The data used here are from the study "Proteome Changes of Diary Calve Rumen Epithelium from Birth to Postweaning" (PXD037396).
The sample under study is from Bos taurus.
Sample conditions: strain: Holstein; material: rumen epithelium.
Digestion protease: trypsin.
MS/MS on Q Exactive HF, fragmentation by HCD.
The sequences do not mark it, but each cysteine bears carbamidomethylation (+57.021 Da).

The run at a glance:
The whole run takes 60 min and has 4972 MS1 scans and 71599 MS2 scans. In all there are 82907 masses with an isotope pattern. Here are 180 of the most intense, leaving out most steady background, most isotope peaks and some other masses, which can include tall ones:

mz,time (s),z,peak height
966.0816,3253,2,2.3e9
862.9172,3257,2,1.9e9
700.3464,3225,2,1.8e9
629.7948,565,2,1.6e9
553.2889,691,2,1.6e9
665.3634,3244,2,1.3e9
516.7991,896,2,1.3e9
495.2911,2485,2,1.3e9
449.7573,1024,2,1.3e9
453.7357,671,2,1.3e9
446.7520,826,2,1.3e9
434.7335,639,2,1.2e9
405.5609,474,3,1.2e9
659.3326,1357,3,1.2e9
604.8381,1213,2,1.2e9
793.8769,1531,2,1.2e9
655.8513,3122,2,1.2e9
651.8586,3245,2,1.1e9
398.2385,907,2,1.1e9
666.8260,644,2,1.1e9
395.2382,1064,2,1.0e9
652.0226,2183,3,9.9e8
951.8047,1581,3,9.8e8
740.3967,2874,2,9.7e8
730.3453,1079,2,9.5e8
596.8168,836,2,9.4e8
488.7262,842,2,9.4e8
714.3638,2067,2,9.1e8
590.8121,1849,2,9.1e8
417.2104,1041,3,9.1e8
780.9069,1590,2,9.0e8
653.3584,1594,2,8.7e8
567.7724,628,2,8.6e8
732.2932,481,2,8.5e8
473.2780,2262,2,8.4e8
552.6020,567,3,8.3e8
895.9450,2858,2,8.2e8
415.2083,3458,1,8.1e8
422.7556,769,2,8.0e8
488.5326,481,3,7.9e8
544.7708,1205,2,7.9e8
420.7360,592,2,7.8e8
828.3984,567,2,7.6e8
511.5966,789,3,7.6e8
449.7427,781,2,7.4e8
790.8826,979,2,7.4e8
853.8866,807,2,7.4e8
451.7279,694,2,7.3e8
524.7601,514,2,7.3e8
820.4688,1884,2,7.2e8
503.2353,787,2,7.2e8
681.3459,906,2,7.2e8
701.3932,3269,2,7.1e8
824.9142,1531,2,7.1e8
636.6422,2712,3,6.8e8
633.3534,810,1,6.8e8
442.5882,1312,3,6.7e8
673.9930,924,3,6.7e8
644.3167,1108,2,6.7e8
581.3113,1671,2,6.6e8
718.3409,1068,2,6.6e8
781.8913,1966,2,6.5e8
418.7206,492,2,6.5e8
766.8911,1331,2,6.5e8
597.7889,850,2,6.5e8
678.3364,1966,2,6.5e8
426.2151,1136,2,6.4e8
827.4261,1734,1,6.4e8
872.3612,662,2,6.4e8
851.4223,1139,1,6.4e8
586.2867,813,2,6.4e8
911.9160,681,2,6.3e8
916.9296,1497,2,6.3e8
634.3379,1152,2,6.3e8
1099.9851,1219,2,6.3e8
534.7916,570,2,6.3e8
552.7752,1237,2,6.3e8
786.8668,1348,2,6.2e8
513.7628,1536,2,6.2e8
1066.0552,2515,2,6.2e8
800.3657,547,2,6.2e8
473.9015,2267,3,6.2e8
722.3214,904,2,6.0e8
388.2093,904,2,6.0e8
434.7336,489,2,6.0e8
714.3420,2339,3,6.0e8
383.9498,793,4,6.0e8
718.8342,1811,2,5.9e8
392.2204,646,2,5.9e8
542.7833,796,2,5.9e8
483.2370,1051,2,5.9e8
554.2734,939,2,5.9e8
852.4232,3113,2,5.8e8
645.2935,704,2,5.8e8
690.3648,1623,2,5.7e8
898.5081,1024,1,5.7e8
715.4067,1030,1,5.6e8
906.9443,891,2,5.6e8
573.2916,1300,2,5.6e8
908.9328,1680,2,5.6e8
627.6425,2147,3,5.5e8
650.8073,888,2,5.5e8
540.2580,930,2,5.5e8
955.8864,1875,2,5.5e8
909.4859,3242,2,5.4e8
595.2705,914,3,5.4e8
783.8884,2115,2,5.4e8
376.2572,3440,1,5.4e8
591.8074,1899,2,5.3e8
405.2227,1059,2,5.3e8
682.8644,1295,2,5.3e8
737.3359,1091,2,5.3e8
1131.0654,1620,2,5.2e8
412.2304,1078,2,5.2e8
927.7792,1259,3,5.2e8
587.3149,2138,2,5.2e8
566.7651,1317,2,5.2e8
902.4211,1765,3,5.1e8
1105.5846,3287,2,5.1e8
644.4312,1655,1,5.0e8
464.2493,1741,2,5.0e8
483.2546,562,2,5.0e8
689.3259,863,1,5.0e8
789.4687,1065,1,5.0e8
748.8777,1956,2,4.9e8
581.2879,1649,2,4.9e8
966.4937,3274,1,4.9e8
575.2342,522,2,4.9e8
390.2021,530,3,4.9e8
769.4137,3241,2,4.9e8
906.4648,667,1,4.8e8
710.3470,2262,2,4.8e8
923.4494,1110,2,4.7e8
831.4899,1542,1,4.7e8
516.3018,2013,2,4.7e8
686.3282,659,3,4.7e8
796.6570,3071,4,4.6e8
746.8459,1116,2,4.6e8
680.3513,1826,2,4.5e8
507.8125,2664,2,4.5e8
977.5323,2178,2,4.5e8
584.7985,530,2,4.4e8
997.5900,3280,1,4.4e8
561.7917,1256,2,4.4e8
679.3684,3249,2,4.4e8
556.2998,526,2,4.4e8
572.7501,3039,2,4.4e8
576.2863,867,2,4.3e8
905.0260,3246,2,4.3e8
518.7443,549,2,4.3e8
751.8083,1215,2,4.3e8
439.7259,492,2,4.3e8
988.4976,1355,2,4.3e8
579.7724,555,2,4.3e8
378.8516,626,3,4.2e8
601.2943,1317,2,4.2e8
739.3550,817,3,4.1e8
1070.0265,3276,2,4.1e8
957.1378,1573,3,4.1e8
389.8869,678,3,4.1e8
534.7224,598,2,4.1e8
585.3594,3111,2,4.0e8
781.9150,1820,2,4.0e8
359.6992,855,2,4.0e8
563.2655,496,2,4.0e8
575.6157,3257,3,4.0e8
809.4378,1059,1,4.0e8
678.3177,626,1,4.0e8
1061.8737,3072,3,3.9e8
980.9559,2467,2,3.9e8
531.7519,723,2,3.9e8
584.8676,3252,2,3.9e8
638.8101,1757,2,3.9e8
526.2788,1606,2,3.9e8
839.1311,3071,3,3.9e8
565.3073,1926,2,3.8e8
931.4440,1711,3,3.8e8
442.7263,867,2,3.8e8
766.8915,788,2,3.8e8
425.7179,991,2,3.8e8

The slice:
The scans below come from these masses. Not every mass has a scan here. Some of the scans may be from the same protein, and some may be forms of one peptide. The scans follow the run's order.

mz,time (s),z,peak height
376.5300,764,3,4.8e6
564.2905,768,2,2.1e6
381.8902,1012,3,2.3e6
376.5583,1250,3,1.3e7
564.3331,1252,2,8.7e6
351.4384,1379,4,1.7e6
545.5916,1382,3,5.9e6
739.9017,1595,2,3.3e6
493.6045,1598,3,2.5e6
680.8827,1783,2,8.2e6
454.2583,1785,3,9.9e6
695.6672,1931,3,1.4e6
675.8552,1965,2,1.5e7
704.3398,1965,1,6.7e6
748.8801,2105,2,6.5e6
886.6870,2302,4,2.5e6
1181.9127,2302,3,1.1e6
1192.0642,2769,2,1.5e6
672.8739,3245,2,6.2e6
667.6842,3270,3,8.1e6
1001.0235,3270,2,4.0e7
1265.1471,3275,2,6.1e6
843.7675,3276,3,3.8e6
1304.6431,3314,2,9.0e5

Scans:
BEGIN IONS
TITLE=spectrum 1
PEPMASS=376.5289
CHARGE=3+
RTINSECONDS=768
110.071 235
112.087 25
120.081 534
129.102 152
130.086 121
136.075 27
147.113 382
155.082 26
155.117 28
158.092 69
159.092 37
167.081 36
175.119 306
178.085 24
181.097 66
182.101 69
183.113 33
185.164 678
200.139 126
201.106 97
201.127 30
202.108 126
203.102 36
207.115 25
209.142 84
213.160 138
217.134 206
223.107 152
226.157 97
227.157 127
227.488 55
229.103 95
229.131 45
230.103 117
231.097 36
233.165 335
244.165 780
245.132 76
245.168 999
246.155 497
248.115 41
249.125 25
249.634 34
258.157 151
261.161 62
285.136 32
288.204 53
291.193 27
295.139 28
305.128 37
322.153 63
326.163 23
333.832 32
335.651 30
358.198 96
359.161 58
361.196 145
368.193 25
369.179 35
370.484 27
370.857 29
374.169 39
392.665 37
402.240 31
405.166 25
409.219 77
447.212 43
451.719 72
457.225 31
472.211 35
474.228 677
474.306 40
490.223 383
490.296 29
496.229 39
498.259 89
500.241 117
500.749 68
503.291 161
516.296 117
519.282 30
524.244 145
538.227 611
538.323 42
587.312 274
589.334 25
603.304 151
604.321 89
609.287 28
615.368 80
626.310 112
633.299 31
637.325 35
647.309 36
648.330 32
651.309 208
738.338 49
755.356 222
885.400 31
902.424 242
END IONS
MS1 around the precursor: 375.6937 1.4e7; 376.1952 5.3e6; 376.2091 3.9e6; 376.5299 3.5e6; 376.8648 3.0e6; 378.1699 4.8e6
Assigned peaks:
* 120.081 = imm(F)
* 175.119 = y1
* 902.424 = y6
* 110.071 = imm(H)
* 755.356 = y5
* 361.196 = y2
* 500.241 = y7++
* 626.310 = y4
* 226.157 = b2
* 498.259 = y3
* 451.719 = y6++
* 158.092 = y1-NH3
* 738.338 = y5-NH3
* 159.092 = imm(W)
* 369.179 = y5-H2O++
* 249.634 = y3++
* 333.832 = y7+++
* 885.400 = y6-NH3
* 370.857 = parent-NH3+++
* 609.287 = y4-NH3
* 112.087 = imm(R-NH3)
Leading candidate: KPFEQHWR
Match probability: 99%
Not ruled out: none

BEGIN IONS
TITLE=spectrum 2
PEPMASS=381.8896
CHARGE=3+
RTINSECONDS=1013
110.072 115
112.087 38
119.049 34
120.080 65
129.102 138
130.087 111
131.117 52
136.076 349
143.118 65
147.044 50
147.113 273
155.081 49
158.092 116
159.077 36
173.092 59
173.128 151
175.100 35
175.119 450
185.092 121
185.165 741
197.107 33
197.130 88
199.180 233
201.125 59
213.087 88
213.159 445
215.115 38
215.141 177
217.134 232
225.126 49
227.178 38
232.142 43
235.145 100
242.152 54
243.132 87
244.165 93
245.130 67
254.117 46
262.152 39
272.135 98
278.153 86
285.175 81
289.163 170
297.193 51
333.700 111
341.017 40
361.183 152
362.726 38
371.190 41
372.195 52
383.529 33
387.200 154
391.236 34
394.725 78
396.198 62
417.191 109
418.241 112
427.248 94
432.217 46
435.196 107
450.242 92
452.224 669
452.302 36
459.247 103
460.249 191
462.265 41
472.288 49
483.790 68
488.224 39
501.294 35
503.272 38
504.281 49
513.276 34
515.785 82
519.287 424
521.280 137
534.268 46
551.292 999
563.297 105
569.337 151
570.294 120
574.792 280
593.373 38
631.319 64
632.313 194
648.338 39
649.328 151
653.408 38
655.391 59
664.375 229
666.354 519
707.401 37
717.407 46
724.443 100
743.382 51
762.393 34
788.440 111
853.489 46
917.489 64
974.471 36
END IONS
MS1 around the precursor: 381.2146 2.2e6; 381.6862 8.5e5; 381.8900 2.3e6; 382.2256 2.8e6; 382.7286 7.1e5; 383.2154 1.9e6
Assigned peaks:
* 147.113 = y1
* 199.180 = a2
* 129.102 = y1-H2O
* 788.440 = y7
* 130.087 = y1-NH3
* 459.247 = y8++
* 724.443 = y7-CH4SO
* 427.248 = b4
* 450.242 = y8-H2O++
* 515.785 = y9++
* 394.725 = y7++
* 483.790 = y9-CH4SO++
* 917.489 = y8
* 504.281 = y4
* 717.407 = y6
* 853.489 = y8-CH4SO
* 362.726 = y7-CH4SO++
* 653.408 = y6-CH4SO
* 112.087 = imm(R-NH3)
* 227.178 = b2
Leading candidate: LLEAGRPM(ox)IK
Match probability: 90%
Not ruled out: none

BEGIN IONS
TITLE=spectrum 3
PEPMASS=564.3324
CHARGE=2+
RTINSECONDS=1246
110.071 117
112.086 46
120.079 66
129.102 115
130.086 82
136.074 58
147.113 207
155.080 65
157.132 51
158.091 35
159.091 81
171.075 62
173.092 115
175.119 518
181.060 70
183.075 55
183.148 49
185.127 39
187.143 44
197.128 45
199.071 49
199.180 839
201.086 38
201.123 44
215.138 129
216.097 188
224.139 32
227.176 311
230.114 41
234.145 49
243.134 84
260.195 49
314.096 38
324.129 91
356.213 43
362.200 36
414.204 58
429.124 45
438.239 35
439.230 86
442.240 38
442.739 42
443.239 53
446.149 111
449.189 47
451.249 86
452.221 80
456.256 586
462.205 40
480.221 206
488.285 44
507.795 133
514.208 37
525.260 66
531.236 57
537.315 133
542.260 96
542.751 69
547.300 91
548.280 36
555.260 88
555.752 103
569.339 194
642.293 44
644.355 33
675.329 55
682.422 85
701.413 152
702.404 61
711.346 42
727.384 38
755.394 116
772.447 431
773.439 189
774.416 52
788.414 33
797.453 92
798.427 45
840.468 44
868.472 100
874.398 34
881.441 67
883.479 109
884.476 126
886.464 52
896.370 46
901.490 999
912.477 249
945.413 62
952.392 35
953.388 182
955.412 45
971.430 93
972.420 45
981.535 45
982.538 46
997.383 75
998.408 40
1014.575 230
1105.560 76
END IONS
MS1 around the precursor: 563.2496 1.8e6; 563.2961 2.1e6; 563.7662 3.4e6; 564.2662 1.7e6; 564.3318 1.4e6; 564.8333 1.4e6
Compared with scan 2, this peptide measures about 16.00 Da lighter. Shared peaks include that scan's b2 and y1. Moved by the same mass, divided by the ion's charge: that scan's y4 to 488.285, y6 to 701.413, y7 to 772.447, y8 to 901.490, y8++ to 451.249.
Assigned peaks:
* 901.490 = y8
* 199.180 = a2
* 772.447 = y7
* 227.176 = b2
* 1014.575 = y9
* 147.113 = y1
* 701.413 = y6
* 507.795 = y9++
* 884.476 = y8-NH3
* 129.102 = y1-H2O
* 883.479 = y8-H2O
* 868.472 = b8
* 451.249 = y8++
* 130.086 = y1-NH3
* 260.195 = y2
* 112.086 = imm(R-NH3)
* 488.285 = y4
* 356.213 = b3
* 442.739 = y8-NH3++
* 442.240 = y8-H2O++
Leading candidate: LLEAGRPMIK
Match probability: 99%
Not ruled out: none

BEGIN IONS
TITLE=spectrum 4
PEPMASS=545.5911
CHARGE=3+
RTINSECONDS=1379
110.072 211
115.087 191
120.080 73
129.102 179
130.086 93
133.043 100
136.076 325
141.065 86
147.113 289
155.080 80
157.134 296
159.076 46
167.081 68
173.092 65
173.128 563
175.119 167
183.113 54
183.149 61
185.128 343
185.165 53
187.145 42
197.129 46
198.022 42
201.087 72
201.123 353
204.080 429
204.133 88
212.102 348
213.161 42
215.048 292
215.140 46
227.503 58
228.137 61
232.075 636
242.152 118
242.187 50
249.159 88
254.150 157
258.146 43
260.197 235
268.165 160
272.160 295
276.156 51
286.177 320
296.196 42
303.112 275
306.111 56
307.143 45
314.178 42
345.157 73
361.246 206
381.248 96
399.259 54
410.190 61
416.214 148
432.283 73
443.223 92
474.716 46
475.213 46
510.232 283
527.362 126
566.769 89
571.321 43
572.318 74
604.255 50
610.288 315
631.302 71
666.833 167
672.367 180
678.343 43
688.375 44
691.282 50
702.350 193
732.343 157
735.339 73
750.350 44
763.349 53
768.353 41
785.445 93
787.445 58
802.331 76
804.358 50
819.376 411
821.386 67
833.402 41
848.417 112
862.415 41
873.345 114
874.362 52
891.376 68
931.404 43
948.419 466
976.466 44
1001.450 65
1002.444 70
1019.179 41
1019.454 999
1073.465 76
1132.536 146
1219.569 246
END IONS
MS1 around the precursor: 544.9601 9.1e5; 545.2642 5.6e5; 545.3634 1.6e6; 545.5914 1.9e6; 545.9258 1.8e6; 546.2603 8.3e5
Assigned peaks:
* 1019.454 = y9
* 232.075 = b2
* 173.128 = int. LS-CO
* 948.419 = y8
* 204.080 = a2
* 819.376 = y7
* 201.123 = int. LS
* 185.128 = int. AL
* 610.288 = b11++
* 157.134 = int. AL-CO
* 272.160 = int. ALS
* 147.113 = y1
* 510.232 = y9++
* 303.112 = b3
* 1219.569 = b11
* 702.350 = y13++
* 129.102 = y1-H2O
* 666.833 = y12++
* 254.150 = int. ALS-H2O
* 732.343 = y6
* 416.214 = y4
* 1132.536 = y10
* 133.043 = imm(C(cam))
* 130.086 = y1-NH3
* 566.769 = y10++
* 155.080 = int. PG
* 572.318 = y5
* 345.157 = int. CAL
* 201.087 = int. AE
* 1002.444 = y9-NH3
* 173.092 = int. AE-CO
* 1001.450 = y9-H2O
* 410.190 = y7++
* 183.113 = int. LS-H2O
* 475.213 = y8++ iso1
* 474.716 = y8++
* 931.404 = y8-NH3
Leading candidate: ACALSIAESCRPGDK
Match probability: 99%
Not ruled out: none

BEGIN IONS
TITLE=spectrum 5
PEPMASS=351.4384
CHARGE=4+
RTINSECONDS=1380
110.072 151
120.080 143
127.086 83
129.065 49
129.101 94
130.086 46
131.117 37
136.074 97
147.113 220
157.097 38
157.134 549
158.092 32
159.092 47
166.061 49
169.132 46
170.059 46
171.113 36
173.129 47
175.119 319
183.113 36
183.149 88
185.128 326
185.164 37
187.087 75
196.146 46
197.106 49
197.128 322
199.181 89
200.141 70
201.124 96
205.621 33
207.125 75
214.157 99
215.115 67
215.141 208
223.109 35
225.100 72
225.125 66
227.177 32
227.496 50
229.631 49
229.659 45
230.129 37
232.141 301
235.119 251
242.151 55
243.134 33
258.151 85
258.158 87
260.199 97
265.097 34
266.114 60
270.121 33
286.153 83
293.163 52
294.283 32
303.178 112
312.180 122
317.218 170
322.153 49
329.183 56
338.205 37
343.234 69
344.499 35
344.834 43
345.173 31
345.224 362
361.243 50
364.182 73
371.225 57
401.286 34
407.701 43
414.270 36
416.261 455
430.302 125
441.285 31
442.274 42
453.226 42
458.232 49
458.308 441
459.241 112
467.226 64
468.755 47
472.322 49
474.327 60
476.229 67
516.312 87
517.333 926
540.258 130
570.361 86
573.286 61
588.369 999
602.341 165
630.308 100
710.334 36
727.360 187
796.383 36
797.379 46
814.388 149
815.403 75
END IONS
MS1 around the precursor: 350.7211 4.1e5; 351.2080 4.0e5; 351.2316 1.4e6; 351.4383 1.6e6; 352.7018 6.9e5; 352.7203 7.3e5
Assigned peaks:
* 175.119 = y1
* 727.360 = y6
* 110.072 = imm(H)
* 814.388 = y7
* 120.080 = imm(F)
* 312.180 = y2
* 459.241 = y3
* 630.308 = y5
* 214.157 = a2
* 364.182 = y6++
* 476.229 = y8++
* 225.125 = b2-NH3
* 467.226 = y8-H2O++
* 573.286 = y4
* 242.151 = b2
* 797.379 = y7-NH3
* 407.701 = y7++
* 230.129 = y3++
* 338.205 = b3-NH3
* 796.383 = y7-H2O
* 710.334 = y6-NH3
* 158.092 = y1-NH3
Leading candidate: LQIPHSPGNFHR
Match probability: 99%
Not ruled out: none

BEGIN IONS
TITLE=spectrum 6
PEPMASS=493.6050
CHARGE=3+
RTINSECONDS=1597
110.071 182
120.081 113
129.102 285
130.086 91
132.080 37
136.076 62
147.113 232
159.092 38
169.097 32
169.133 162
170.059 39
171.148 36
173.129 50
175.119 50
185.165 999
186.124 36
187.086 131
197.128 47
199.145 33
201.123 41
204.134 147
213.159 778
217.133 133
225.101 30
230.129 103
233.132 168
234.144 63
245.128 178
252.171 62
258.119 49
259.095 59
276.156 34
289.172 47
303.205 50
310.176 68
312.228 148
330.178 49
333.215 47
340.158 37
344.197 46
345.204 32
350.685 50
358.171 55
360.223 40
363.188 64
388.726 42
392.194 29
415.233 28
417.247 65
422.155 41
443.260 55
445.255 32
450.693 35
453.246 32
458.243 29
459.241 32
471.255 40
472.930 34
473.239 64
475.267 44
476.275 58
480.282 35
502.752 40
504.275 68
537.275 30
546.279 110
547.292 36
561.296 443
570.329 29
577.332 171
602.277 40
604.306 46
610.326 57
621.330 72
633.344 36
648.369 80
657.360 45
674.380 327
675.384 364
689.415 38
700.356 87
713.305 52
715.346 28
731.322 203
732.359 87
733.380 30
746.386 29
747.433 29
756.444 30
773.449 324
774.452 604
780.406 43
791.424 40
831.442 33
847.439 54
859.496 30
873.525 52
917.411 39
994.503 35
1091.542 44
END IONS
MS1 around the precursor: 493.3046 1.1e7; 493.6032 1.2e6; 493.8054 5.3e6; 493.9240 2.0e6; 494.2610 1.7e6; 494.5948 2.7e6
Assigned peaks:
* 129.102 = y1-H2O
* 147.113 = y1
* 577.332 = y5
* 120.081 = imm(F)
* 130.086 = y1-NH3
* 732.359 = b6
* 648.369 = y6
* 234.144 = y2
* 358.171 = b6-NH3++
* 330.178 = b3-NH3
* 289.172 = y5++
* 333.215 = y3
* 604.306 = b5
* 475.267 = b4
* 480.282 = y4
* 831.442 = b7
* 747.433 = y7
* 458.243 = b4-NH3
* 715.346 = b6-NH3
Leading candidate: KFAQEQVAPFVSK
Match probability: 90%
Not ruled out: none
Probably co-isolated: LVVLGSGGVGK, charge 2, m/z 493.30; its peaks: y2 204.134, b2 213.159, b3 312.228, y4 360.223, y5 417.247, y6 504.275, y7 561.296, y8 674.380, y9 773.449

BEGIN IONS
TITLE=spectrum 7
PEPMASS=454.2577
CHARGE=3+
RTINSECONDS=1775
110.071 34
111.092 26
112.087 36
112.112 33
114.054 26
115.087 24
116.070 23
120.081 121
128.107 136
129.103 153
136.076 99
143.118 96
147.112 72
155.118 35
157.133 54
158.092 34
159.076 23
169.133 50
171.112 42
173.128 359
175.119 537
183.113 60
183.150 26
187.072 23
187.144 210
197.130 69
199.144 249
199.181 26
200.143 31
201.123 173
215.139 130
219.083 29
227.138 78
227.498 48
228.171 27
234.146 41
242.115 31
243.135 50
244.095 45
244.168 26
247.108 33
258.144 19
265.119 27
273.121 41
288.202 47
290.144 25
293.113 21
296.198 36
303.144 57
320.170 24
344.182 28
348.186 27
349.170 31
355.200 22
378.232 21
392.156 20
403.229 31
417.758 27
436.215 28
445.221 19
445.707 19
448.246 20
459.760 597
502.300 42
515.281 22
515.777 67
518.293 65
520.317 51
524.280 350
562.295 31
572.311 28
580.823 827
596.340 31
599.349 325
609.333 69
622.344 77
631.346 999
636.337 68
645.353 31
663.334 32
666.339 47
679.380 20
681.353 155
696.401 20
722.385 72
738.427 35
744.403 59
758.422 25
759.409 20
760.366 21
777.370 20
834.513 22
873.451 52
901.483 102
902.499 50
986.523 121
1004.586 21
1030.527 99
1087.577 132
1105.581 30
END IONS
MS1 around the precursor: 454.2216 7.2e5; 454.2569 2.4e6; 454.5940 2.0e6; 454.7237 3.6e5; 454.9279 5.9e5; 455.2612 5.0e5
Assigned peaks:
* 631.346 = y10++
* 580.823 = y9++
* 459.760 = y7++
* 175.119 = y1
* 173.128 = a2
* 524.280 = y8++
* 599.349 = y5
* 187.144 = int. TL-CO
* 201.123 = b2
* 215.139 = int. TL
* 901.483 = y7-NH3
* 1030.527 = y8-NH3
* 136.076 = imm(Y)
* 622.344 = y10-H2O++
* 197.130 = int. PV
* 183.113 = b2-H2O
* 744.403 = b6-H2O
* 243.135 = int. LE
* 169.133 = int. PV-CO
* 502.300 = y4
* 273.121 = y2-NH3
* 296.198 = b3-H2O
* 112.087 = imm(R-NH3)
* 738.427 = y6-NH3
* 158.092 = y1-NH3
* 562.295 = int. LEYR
* 403.229 = y3
* 344.182 = int. TLE
* 572.311 = y9-NH3++
* 265.119 = int. EY-CO
* 290.144 = y2
* 320.170 = int. YR
* 515.281 = y8-H2O++
* 378.232 = y6++
* 293.113 = int. EY
Leading candidate: VTLEYRPVIDR
Match probability: 99%
Not ruled out: none

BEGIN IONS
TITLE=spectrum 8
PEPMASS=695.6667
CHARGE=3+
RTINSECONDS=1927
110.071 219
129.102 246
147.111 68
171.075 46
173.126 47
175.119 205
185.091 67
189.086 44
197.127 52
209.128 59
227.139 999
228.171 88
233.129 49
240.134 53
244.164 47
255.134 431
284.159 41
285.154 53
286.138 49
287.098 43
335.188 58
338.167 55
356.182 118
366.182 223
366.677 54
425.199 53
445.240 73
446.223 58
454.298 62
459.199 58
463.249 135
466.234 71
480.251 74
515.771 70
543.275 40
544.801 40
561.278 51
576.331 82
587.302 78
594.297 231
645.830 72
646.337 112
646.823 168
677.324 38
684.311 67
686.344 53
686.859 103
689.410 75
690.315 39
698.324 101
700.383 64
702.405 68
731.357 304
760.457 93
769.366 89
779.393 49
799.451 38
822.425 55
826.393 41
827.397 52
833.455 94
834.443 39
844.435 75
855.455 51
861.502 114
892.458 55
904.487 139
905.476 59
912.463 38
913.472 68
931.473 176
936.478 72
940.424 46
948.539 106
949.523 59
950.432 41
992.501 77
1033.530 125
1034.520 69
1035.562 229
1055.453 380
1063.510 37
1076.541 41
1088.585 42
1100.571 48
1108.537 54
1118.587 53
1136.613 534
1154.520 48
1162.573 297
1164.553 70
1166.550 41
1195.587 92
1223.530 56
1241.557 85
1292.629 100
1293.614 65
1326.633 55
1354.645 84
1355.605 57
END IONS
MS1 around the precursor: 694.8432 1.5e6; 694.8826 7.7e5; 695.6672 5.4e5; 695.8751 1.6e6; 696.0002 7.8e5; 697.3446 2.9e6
Assigned peaks:
* 1055.453 = b11
* 731.357 = y6
* 594.297 = y5
* 366.182 = y6++
* 110.071 = imm(H)
* 175.119 = y1
* 931.473 = y8
* 698.324 = b6
* 769.366 = b7
* 1241.557 = b13
* 1354.645 = b14
* 844.435 = y7
* 480.251 = y4
* 466.234 = y8++
* 515.771 = y9++
* 913.472 = y8-H2O
* 459.199 = b3
* 1223.530 = b13-H2O
* 1326.633 = a14
* 240.134 = int. PAA
* 1154.520 = b12
* 940.424 = b10
* 287.098 = int. GGGD
* 826.393 = b8
Leading candidate: (ac)-MERPAAAGGGDVSLHNFSAR
Match probability: 99%
Not ruled out: none

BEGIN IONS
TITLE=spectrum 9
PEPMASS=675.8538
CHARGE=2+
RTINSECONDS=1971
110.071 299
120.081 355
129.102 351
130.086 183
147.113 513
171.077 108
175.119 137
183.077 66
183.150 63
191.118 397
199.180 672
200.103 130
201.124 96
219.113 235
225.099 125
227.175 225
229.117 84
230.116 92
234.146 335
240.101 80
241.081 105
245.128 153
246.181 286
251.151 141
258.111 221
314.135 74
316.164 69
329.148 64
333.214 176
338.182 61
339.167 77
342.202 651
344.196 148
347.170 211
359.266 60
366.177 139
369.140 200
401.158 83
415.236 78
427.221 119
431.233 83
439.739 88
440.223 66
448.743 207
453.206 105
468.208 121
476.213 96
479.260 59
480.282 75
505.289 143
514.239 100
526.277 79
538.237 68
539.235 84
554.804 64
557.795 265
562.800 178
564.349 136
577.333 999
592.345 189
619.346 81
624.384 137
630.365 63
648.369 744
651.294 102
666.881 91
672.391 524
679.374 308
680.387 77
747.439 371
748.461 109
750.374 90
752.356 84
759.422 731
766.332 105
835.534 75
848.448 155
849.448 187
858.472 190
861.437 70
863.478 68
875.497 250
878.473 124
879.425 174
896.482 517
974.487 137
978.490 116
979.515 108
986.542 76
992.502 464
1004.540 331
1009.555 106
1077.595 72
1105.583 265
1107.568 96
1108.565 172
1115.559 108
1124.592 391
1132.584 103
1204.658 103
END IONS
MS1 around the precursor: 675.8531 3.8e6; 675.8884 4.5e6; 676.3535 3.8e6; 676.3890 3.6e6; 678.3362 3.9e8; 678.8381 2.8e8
Relative to scan 6, this peptide measures about 128.10 Da lighter. Shared peaks include scan 6's y1, y2, y3, y4, y5, y6 and y7. Moved by the same mass: scan 6's b4 to 347.170 (b3 here), b5 to 476.213 (b4 here).
Assigned peaks:
* 577.333 = y5
* 648.369 = y6
* 147.113 = y1
* 191.118 = a2
* 747.439 = y7
* 120.081 = imm(F)
* 129.102 = y1-H2O
* 234.146 = y2
* 1004.540 = y9
* 557.795 = y10-H2O++
* 875.497 = y8
* 219.113 = b2
* 347.170 = b3
* 858.472 = y8-NH3
* 130.086 = y1-NH3
* 333.214 = y3
* 344.196 = int. PFV
* 476.213 = b4
* 415.236 = int. VAPF
* 480.282 = y4
* 316.164 = int. APF
* 329.148 = int. AQE
* 630.365 = y6-H2O
Leading candidate: FAQEQVAPFVSK
Match probability: 99%
Not ruled out: none

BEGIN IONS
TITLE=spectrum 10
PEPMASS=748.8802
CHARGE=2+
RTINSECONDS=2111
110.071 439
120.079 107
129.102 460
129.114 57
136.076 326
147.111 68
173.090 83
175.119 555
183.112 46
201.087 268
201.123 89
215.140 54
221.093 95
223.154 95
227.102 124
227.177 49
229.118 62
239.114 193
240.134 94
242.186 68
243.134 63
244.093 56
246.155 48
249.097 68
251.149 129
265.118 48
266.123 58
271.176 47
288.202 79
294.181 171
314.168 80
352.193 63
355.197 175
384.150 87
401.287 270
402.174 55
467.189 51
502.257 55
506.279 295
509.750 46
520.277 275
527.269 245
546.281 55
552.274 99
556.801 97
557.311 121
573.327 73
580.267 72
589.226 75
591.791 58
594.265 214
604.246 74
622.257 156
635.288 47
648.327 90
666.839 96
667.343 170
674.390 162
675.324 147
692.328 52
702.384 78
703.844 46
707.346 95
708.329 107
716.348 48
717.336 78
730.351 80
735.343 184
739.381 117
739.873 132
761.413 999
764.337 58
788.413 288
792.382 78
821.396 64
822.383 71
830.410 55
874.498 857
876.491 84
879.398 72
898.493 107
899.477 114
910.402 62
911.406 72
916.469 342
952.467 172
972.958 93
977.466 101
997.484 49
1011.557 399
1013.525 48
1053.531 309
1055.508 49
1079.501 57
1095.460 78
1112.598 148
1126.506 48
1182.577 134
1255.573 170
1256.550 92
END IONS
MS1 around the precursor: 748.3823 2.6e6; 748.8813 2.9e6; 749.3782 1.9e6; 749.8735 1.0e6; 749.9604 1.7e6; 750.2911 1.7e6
Assigned peaks:
* 520.277 = y4
* 294.181 = y2
* 1255.573 = y10
* 667.343 = y5
* 739.873 = parent-H2O++
* 120.079 = imm(F)
* 977.466 = b8
* 242.186 = b2
* 830.410 = b7
* 502.257 = y4-H2O
* 692.328 = y11++
* 997.484 = y8
* 1126.506 = y9
Leading candidate: IKEEMQAFPEKF
Match probability: 90%
Not ruled out: none

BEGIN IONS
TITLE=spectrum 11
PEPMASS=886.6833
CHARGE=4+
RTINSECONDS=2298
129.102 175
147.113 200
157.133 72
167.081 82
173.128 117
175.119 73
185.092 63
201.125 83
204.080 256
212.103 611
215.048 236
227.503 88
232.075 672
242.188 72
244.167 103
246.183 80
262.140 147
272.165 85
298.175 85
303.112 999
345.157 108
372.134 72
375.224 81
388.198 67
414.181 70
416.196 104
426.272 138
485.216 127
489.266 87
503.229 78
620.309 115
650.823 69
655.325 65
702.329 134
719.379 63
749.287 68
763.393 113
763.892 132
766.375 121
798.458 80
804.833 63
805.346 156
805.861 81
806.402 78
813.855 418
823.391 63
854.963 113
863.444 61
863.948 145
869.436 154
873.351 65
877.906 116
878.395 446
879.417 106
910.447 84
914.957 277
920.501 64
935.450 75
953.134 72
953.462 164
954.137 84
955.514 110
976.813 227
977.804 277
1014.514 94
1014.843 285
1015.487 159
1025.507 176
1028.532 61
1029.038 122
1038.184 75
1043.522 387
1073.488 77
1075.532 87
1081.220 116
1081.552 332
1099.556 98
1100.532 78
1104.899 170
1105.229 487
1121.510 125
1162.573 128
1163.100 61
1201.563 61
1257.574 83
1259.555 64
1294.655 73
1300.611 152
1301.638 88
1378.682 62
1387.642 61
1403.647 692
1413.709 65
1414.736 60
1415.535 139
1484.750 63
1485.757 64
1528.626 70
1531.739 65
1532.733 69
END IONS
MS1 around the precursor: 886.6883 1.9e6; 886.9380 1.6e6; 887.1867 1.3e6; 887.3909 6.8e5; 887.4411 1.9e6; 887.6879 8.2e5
Compared with scan 4, this peptide measures about 1908.95 Da heavier. Recurring here: that scan's b2, b3 and y1.
Assigned peaks:
* 303.112 = b3
* 1403.647 = y13
* 232.075 = b2
* 1105.229 = y31+++ iso1
* 1043.522 = y29+++
* 1081.552 = y30+++ iso1
* 1014.843 = y28+++ iso1
* 914.957 = y17++
* 204.080 = a2
* 976.813 = y27+++
* 147.113 = y1
* 129.102 = y1-H2O
* 1104.899 = y31+++
* 953.462 = y26+++ iso1
* 262.140 = y2
* 426.272 = int. PSIK
* 702.329 = y13++
* 485.216 = b5-H2O
* 1121.510 = y10
* 1029.038 = y19++ iso1
* 766.375 = y14++
* 1081.220 = y30+++
* 620.309 = y5
* 345.157 = int. CAL
* 416.196 = b4
* 1014.514 = y28+++
* 489.266 = y4
* 298.175 = int. PSI
* 375.224 = y3
* 503.229 = b5
* 806.402 = y7
* 935.450 = y8
* 953.134 = y26+++
* 1532.733 = y14 iso1
* 1531.739 = y14
* 719.379 = y6
* 1028.532 = y19++
* 1163.100 = y22++
Leading candidate: ACALSIAESCRPGDKVPSIKPNAGEESVMNLDK
Match probability: 99%
Not ruled out: none

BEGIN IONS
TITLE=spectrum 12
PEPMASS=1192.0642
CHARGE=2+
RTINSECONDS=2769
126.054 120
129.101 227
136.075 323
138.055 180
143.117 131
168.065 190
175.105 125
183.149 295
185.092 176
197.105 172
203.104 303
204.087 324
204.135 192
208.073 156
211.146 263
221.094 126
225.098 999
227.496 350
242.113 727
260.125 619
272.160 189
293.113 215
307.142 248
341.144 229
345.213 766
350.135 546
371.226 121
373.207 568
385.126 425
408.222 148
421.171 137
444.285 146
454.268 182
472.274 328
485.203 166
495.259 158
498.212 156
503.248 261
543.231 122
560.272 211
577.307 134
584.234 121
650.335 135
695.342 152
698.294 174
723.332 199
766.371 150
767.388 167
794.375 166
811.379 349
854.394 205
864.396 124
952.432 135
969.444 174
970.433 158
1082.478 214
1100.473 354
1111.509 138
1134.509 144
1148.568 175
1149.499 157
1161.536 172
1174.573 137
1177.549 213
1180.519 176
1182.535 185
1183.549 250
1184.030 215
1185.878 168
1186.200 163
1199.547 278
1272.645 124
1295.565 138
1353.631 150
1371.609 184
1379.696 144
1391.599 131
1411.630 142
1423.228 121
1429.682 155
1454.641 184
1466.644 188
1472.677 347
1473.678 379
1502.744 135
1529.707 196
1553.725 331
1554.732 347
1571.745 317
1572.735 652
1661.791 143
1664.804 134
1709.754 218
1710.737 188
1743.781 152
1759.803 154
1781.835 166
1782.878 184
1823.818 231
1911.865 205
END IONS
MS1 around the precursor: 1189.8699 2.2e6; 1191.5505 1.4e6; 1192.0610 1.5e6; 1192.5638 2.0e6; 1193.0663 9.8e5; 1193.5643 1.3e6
Assigned peaks:
* 1572.735 = y15
* 811.379 = b7
* 1554.732 = y15-H2O
* 203.104 = b2
* 1183.549 = parent-NH3++
* 129.101 = y1-H2O
* 1709.754 = y16
* 854.394 = y8-H2O
* 204.135 = y2
* 185.092 = b2-H2O
* 794.375 = b7-NH3
* 495.259 = y5
* 1353.631 = b12
* 408.222 = y4
* 175.105 = a2
* 543.231 = b5-H2O
Leading candidate: TTQETIHQTANQASETFSGFGK
Match probability: 25%
Not ruled out: none

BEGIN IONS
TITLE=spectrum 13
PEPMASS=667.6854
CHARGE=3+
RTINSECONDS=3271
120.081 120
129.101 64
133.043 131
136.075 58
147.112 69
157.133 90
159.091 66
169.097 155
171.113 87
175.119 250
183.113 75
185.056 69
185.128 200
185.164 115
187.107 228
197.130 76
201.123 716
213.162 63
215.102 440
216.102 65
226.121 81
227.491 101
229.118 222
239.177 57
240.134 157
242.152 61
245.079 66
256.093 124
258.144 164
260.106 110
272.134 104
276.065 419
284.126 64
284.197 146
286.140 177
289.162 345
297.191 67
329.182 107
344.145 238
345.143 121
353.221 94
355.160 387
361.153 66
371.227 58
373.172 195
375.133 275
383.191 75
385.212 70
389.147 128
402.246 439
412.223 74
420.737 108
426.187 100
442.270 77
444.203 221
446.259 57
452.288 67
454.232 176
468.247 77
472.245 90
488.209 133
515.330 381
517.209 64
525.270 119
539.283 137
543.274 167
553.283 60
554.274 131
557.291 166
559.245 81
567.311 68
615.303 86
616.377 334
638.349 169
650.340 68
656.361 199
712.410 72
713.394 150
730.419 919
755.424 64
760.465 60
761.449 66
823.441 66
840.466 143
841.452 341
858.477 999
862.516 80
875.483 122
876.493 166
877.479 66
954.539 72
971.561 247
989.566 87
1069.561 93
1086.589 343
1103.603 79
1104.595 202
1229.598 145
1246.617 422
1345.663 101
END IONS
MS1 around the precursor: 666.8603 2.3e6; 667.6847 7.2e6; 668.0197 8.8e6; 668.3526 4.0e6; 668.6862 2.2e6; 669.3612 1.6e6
Assigned peaks:
* 858.477 = y7
* 730.419 = y6
* 201.123 = int. DI-CO
* 215.102 = b2
* 402.246 = y3
* 1246.617 = y10
* 276.065 = int. CD
* 355.160 = b4-H2O
* 515.330 = y4
* 289.162 = y2
* 1086.589 = y9
* 841.452 = y7-NH3
* 616.377 = y5
* 375.133 = int. VCD
* 175.119 = y1
* 971.561 = y8
* 187.107 = a2
* 229.118 = int. DI
* 185.128 = int. AL
* 656.361 = b7
* 373.172 = b4
* 286.140 = b3
* 454.232 = b5-H2O
* 638.349 = b7-H2O
* 543.274 = b6
* 258.144 = a3
* 713.394 = y6-NH3
* 284.197 = int. VAL
* 1229.598 = y10-NH3
* 840.466 = y7-H2O
* 133.043 = imm(C(cam))
* 389.147 = int. CDI
* 525.270 = b6-H2O
* 260.106 = int. VC
* 420.737 = y7-H2O++
* 329.182 = int. NTL
* 272.134 = y2-NH3
* 1069.561 = y9-NH3
* 157.133 = int. AL-CO
* 171.113 = int. VA
* 615.303 = y10-NH3++
* 954.539 = y8-NH3
* 712.410 = y6-H2O
* 755.424 = b8
* 517.209 = int. CDIQ
* 242.152 = int. IQ
* 371.227 = int. SVAL
Leading candidate: VDASVALVCDIQNTLINR
Match probability: 99%
Not ruled out: none

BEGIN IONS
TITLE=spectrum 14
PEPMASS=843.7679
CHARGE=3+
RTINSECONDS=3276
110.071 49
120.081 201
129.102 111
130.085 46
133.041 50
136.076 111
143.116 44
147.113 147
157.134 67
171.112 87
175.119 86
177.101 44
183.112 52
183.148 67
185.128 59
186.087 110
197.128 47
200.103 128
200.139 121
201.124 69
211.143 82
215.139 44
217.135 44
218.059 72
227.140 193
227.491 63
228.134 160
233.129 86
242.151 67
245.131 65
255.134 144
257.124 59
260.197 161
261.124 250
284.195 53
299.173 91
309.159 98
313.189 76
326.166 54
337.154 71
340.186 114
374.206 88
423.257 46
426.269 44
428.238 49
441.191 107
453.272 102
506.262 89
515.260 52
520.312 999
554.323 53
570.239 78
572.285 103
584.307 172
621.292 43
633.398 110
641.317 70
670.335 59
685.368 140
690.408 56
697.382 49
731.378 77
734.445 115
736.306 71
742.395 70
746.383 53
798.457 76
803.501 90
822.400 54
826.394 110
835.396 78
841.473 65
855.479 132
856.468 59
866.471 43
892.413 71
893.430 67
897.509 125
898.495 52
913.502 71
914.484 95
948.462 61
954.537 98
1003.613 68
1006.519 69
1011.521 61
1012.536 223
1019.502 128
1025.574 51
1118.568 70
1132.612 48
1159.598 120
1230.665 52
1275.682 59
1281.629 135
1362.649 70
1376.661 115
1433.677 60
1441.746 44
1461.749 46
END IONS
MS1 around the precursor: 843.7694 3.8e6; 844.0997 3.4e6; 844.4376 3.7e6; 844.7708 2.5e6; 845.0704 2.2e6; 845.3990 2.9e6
Assigned peaks:
* 520.312 = y4
* 1012.536 = y8
* 120.081 = imm(F)
* 260.197 = y2
* 228.134 = int. GVA
* 147.113 = y1
* 685.368 = b7
* 855.479 = b9
* 897.509 = y7
* 1159.598 = y9
* 1376.661 = y11
* 734.445 = y6
* 136.076 = imm(Y)
* 129.102 = y1-H2O
* 633.398 = y5
* 954.537 = b10
* 299.173 = int. VAQ
* 374.206 = int. IPY
* 171.112 = b2
* 798.457 = b8
* 242.151 = int. GIA
* 257.124 = int. AQG
* 284.195 = b3
* 554.323 = b6
* 1025.574 = b11
* 133.041 = imm(C(cam))
* 130.085 = y1-NH3
* 423.257 = y3
* 143.116 = a2
* 426.269 = b5
Leading candidate: IGIAAQMLGVAQGCFDYTIPYIK
Match probability: 99%
Not ruled out: none

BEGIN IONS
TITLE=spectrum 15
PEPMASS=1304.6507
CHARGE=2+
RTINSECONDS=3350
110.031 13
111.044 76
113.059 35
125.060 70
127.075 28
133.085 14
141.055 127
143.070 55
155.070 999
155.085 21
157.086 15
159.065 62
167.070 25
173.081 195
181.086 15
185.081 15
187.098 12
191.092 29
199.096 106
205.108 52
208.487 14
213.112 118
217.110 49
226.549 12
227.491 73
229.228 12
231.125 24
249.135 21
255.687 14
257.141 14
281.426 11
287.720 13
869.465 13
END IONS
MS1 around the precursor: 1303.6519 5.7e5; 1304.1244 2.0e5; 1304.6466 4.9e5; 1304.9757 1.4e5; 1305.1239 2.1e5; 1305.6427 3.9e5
Assigned peaks: -
Leading candidate: unidentified

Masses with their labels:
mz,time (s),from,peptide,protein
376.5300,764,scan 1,KPFEQHWR,SDHA
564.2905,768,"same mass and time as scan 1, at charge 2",KPFEQHWR,SDHA
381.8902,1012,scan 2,LLEAGRPM(ox)IK,ACADSB
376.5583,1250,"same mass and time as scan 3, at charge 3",LLEAGRPMIK,ACADSB
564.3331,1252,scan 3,LLEAGRPMIK,ACADSB
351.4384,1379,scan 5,LQIPHSPGNFHR,SLC9A3
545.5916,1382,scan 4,ACALSIAESCRPGDK,SDHA
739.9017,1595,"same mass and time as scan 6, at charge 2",KFAQEQVAPFVSK,ACADSB
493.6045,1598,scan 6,KFAQEQVAPFVSK,ACADSB
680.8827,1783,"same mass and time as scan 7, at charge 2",VTLEYRPVIDR,SDHA
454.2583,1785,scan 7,VTLEYRPVIDR,SDHA
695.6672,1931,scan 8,(ac)-MERPAAAGGGDVSLHNFSAR,PSMG4
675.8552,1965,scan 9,FAQEQVAPFVSK,ACADSB
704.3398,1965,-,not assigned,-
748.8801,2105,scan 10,IKEEMQAFPEKF,PSMG4
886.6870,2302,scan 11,ACALSIAESCRPGDKVPSIKPNAGEESVMNLDK,SDHA
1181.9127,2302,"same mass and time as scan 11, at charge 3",ACALSIAESCRPGDKVPSIKPNAGEESVMNLDK,SDHA
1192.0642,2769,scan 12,TTQETIHQTANQASETFSGFGK (only a guess),-
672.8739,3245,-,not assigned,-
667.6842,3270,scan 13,VDASVALVCDIQNTLINR,ACADSB
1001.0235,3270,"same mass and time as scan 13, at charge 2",VDASVALVCDIQNTLINR,ACADSB
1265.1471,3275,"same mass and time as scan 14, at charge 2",IGIAAQMLGVAQGCFDYTIPYIK,ACADSB
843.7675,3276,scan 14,IGIAAQMLGVAQGCFDYTIPYIK,ACADSB
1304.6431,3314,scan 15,not assigned,-

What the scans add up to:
- Scans 1, 4, 7 and 11: 4 peptides of Succinate dehydrogenase [ubiquinone] flavoprotein subunit, mitochondrial (SDHA, P31039). These scans cover residues 467-499, 617-624 and 638-648 of its 665 residues.
- Scans 2, 3, 6, 9, 13 and 14: 5 peptides of Short/branched chain specific acyl-CoA dehydrogenase, mitochondrial (ACADSB, Q5EAD4). These scans cover residues 70-82, 131-148, 295-317 and 356-365 of its 432 residues.
- Scans 8 and 10: 2 peptides of Proteasome assembly chaperone 4 (PSMG4, F1MDD0). These scans cover residues 1-20 and 112-123 of its 123 residues.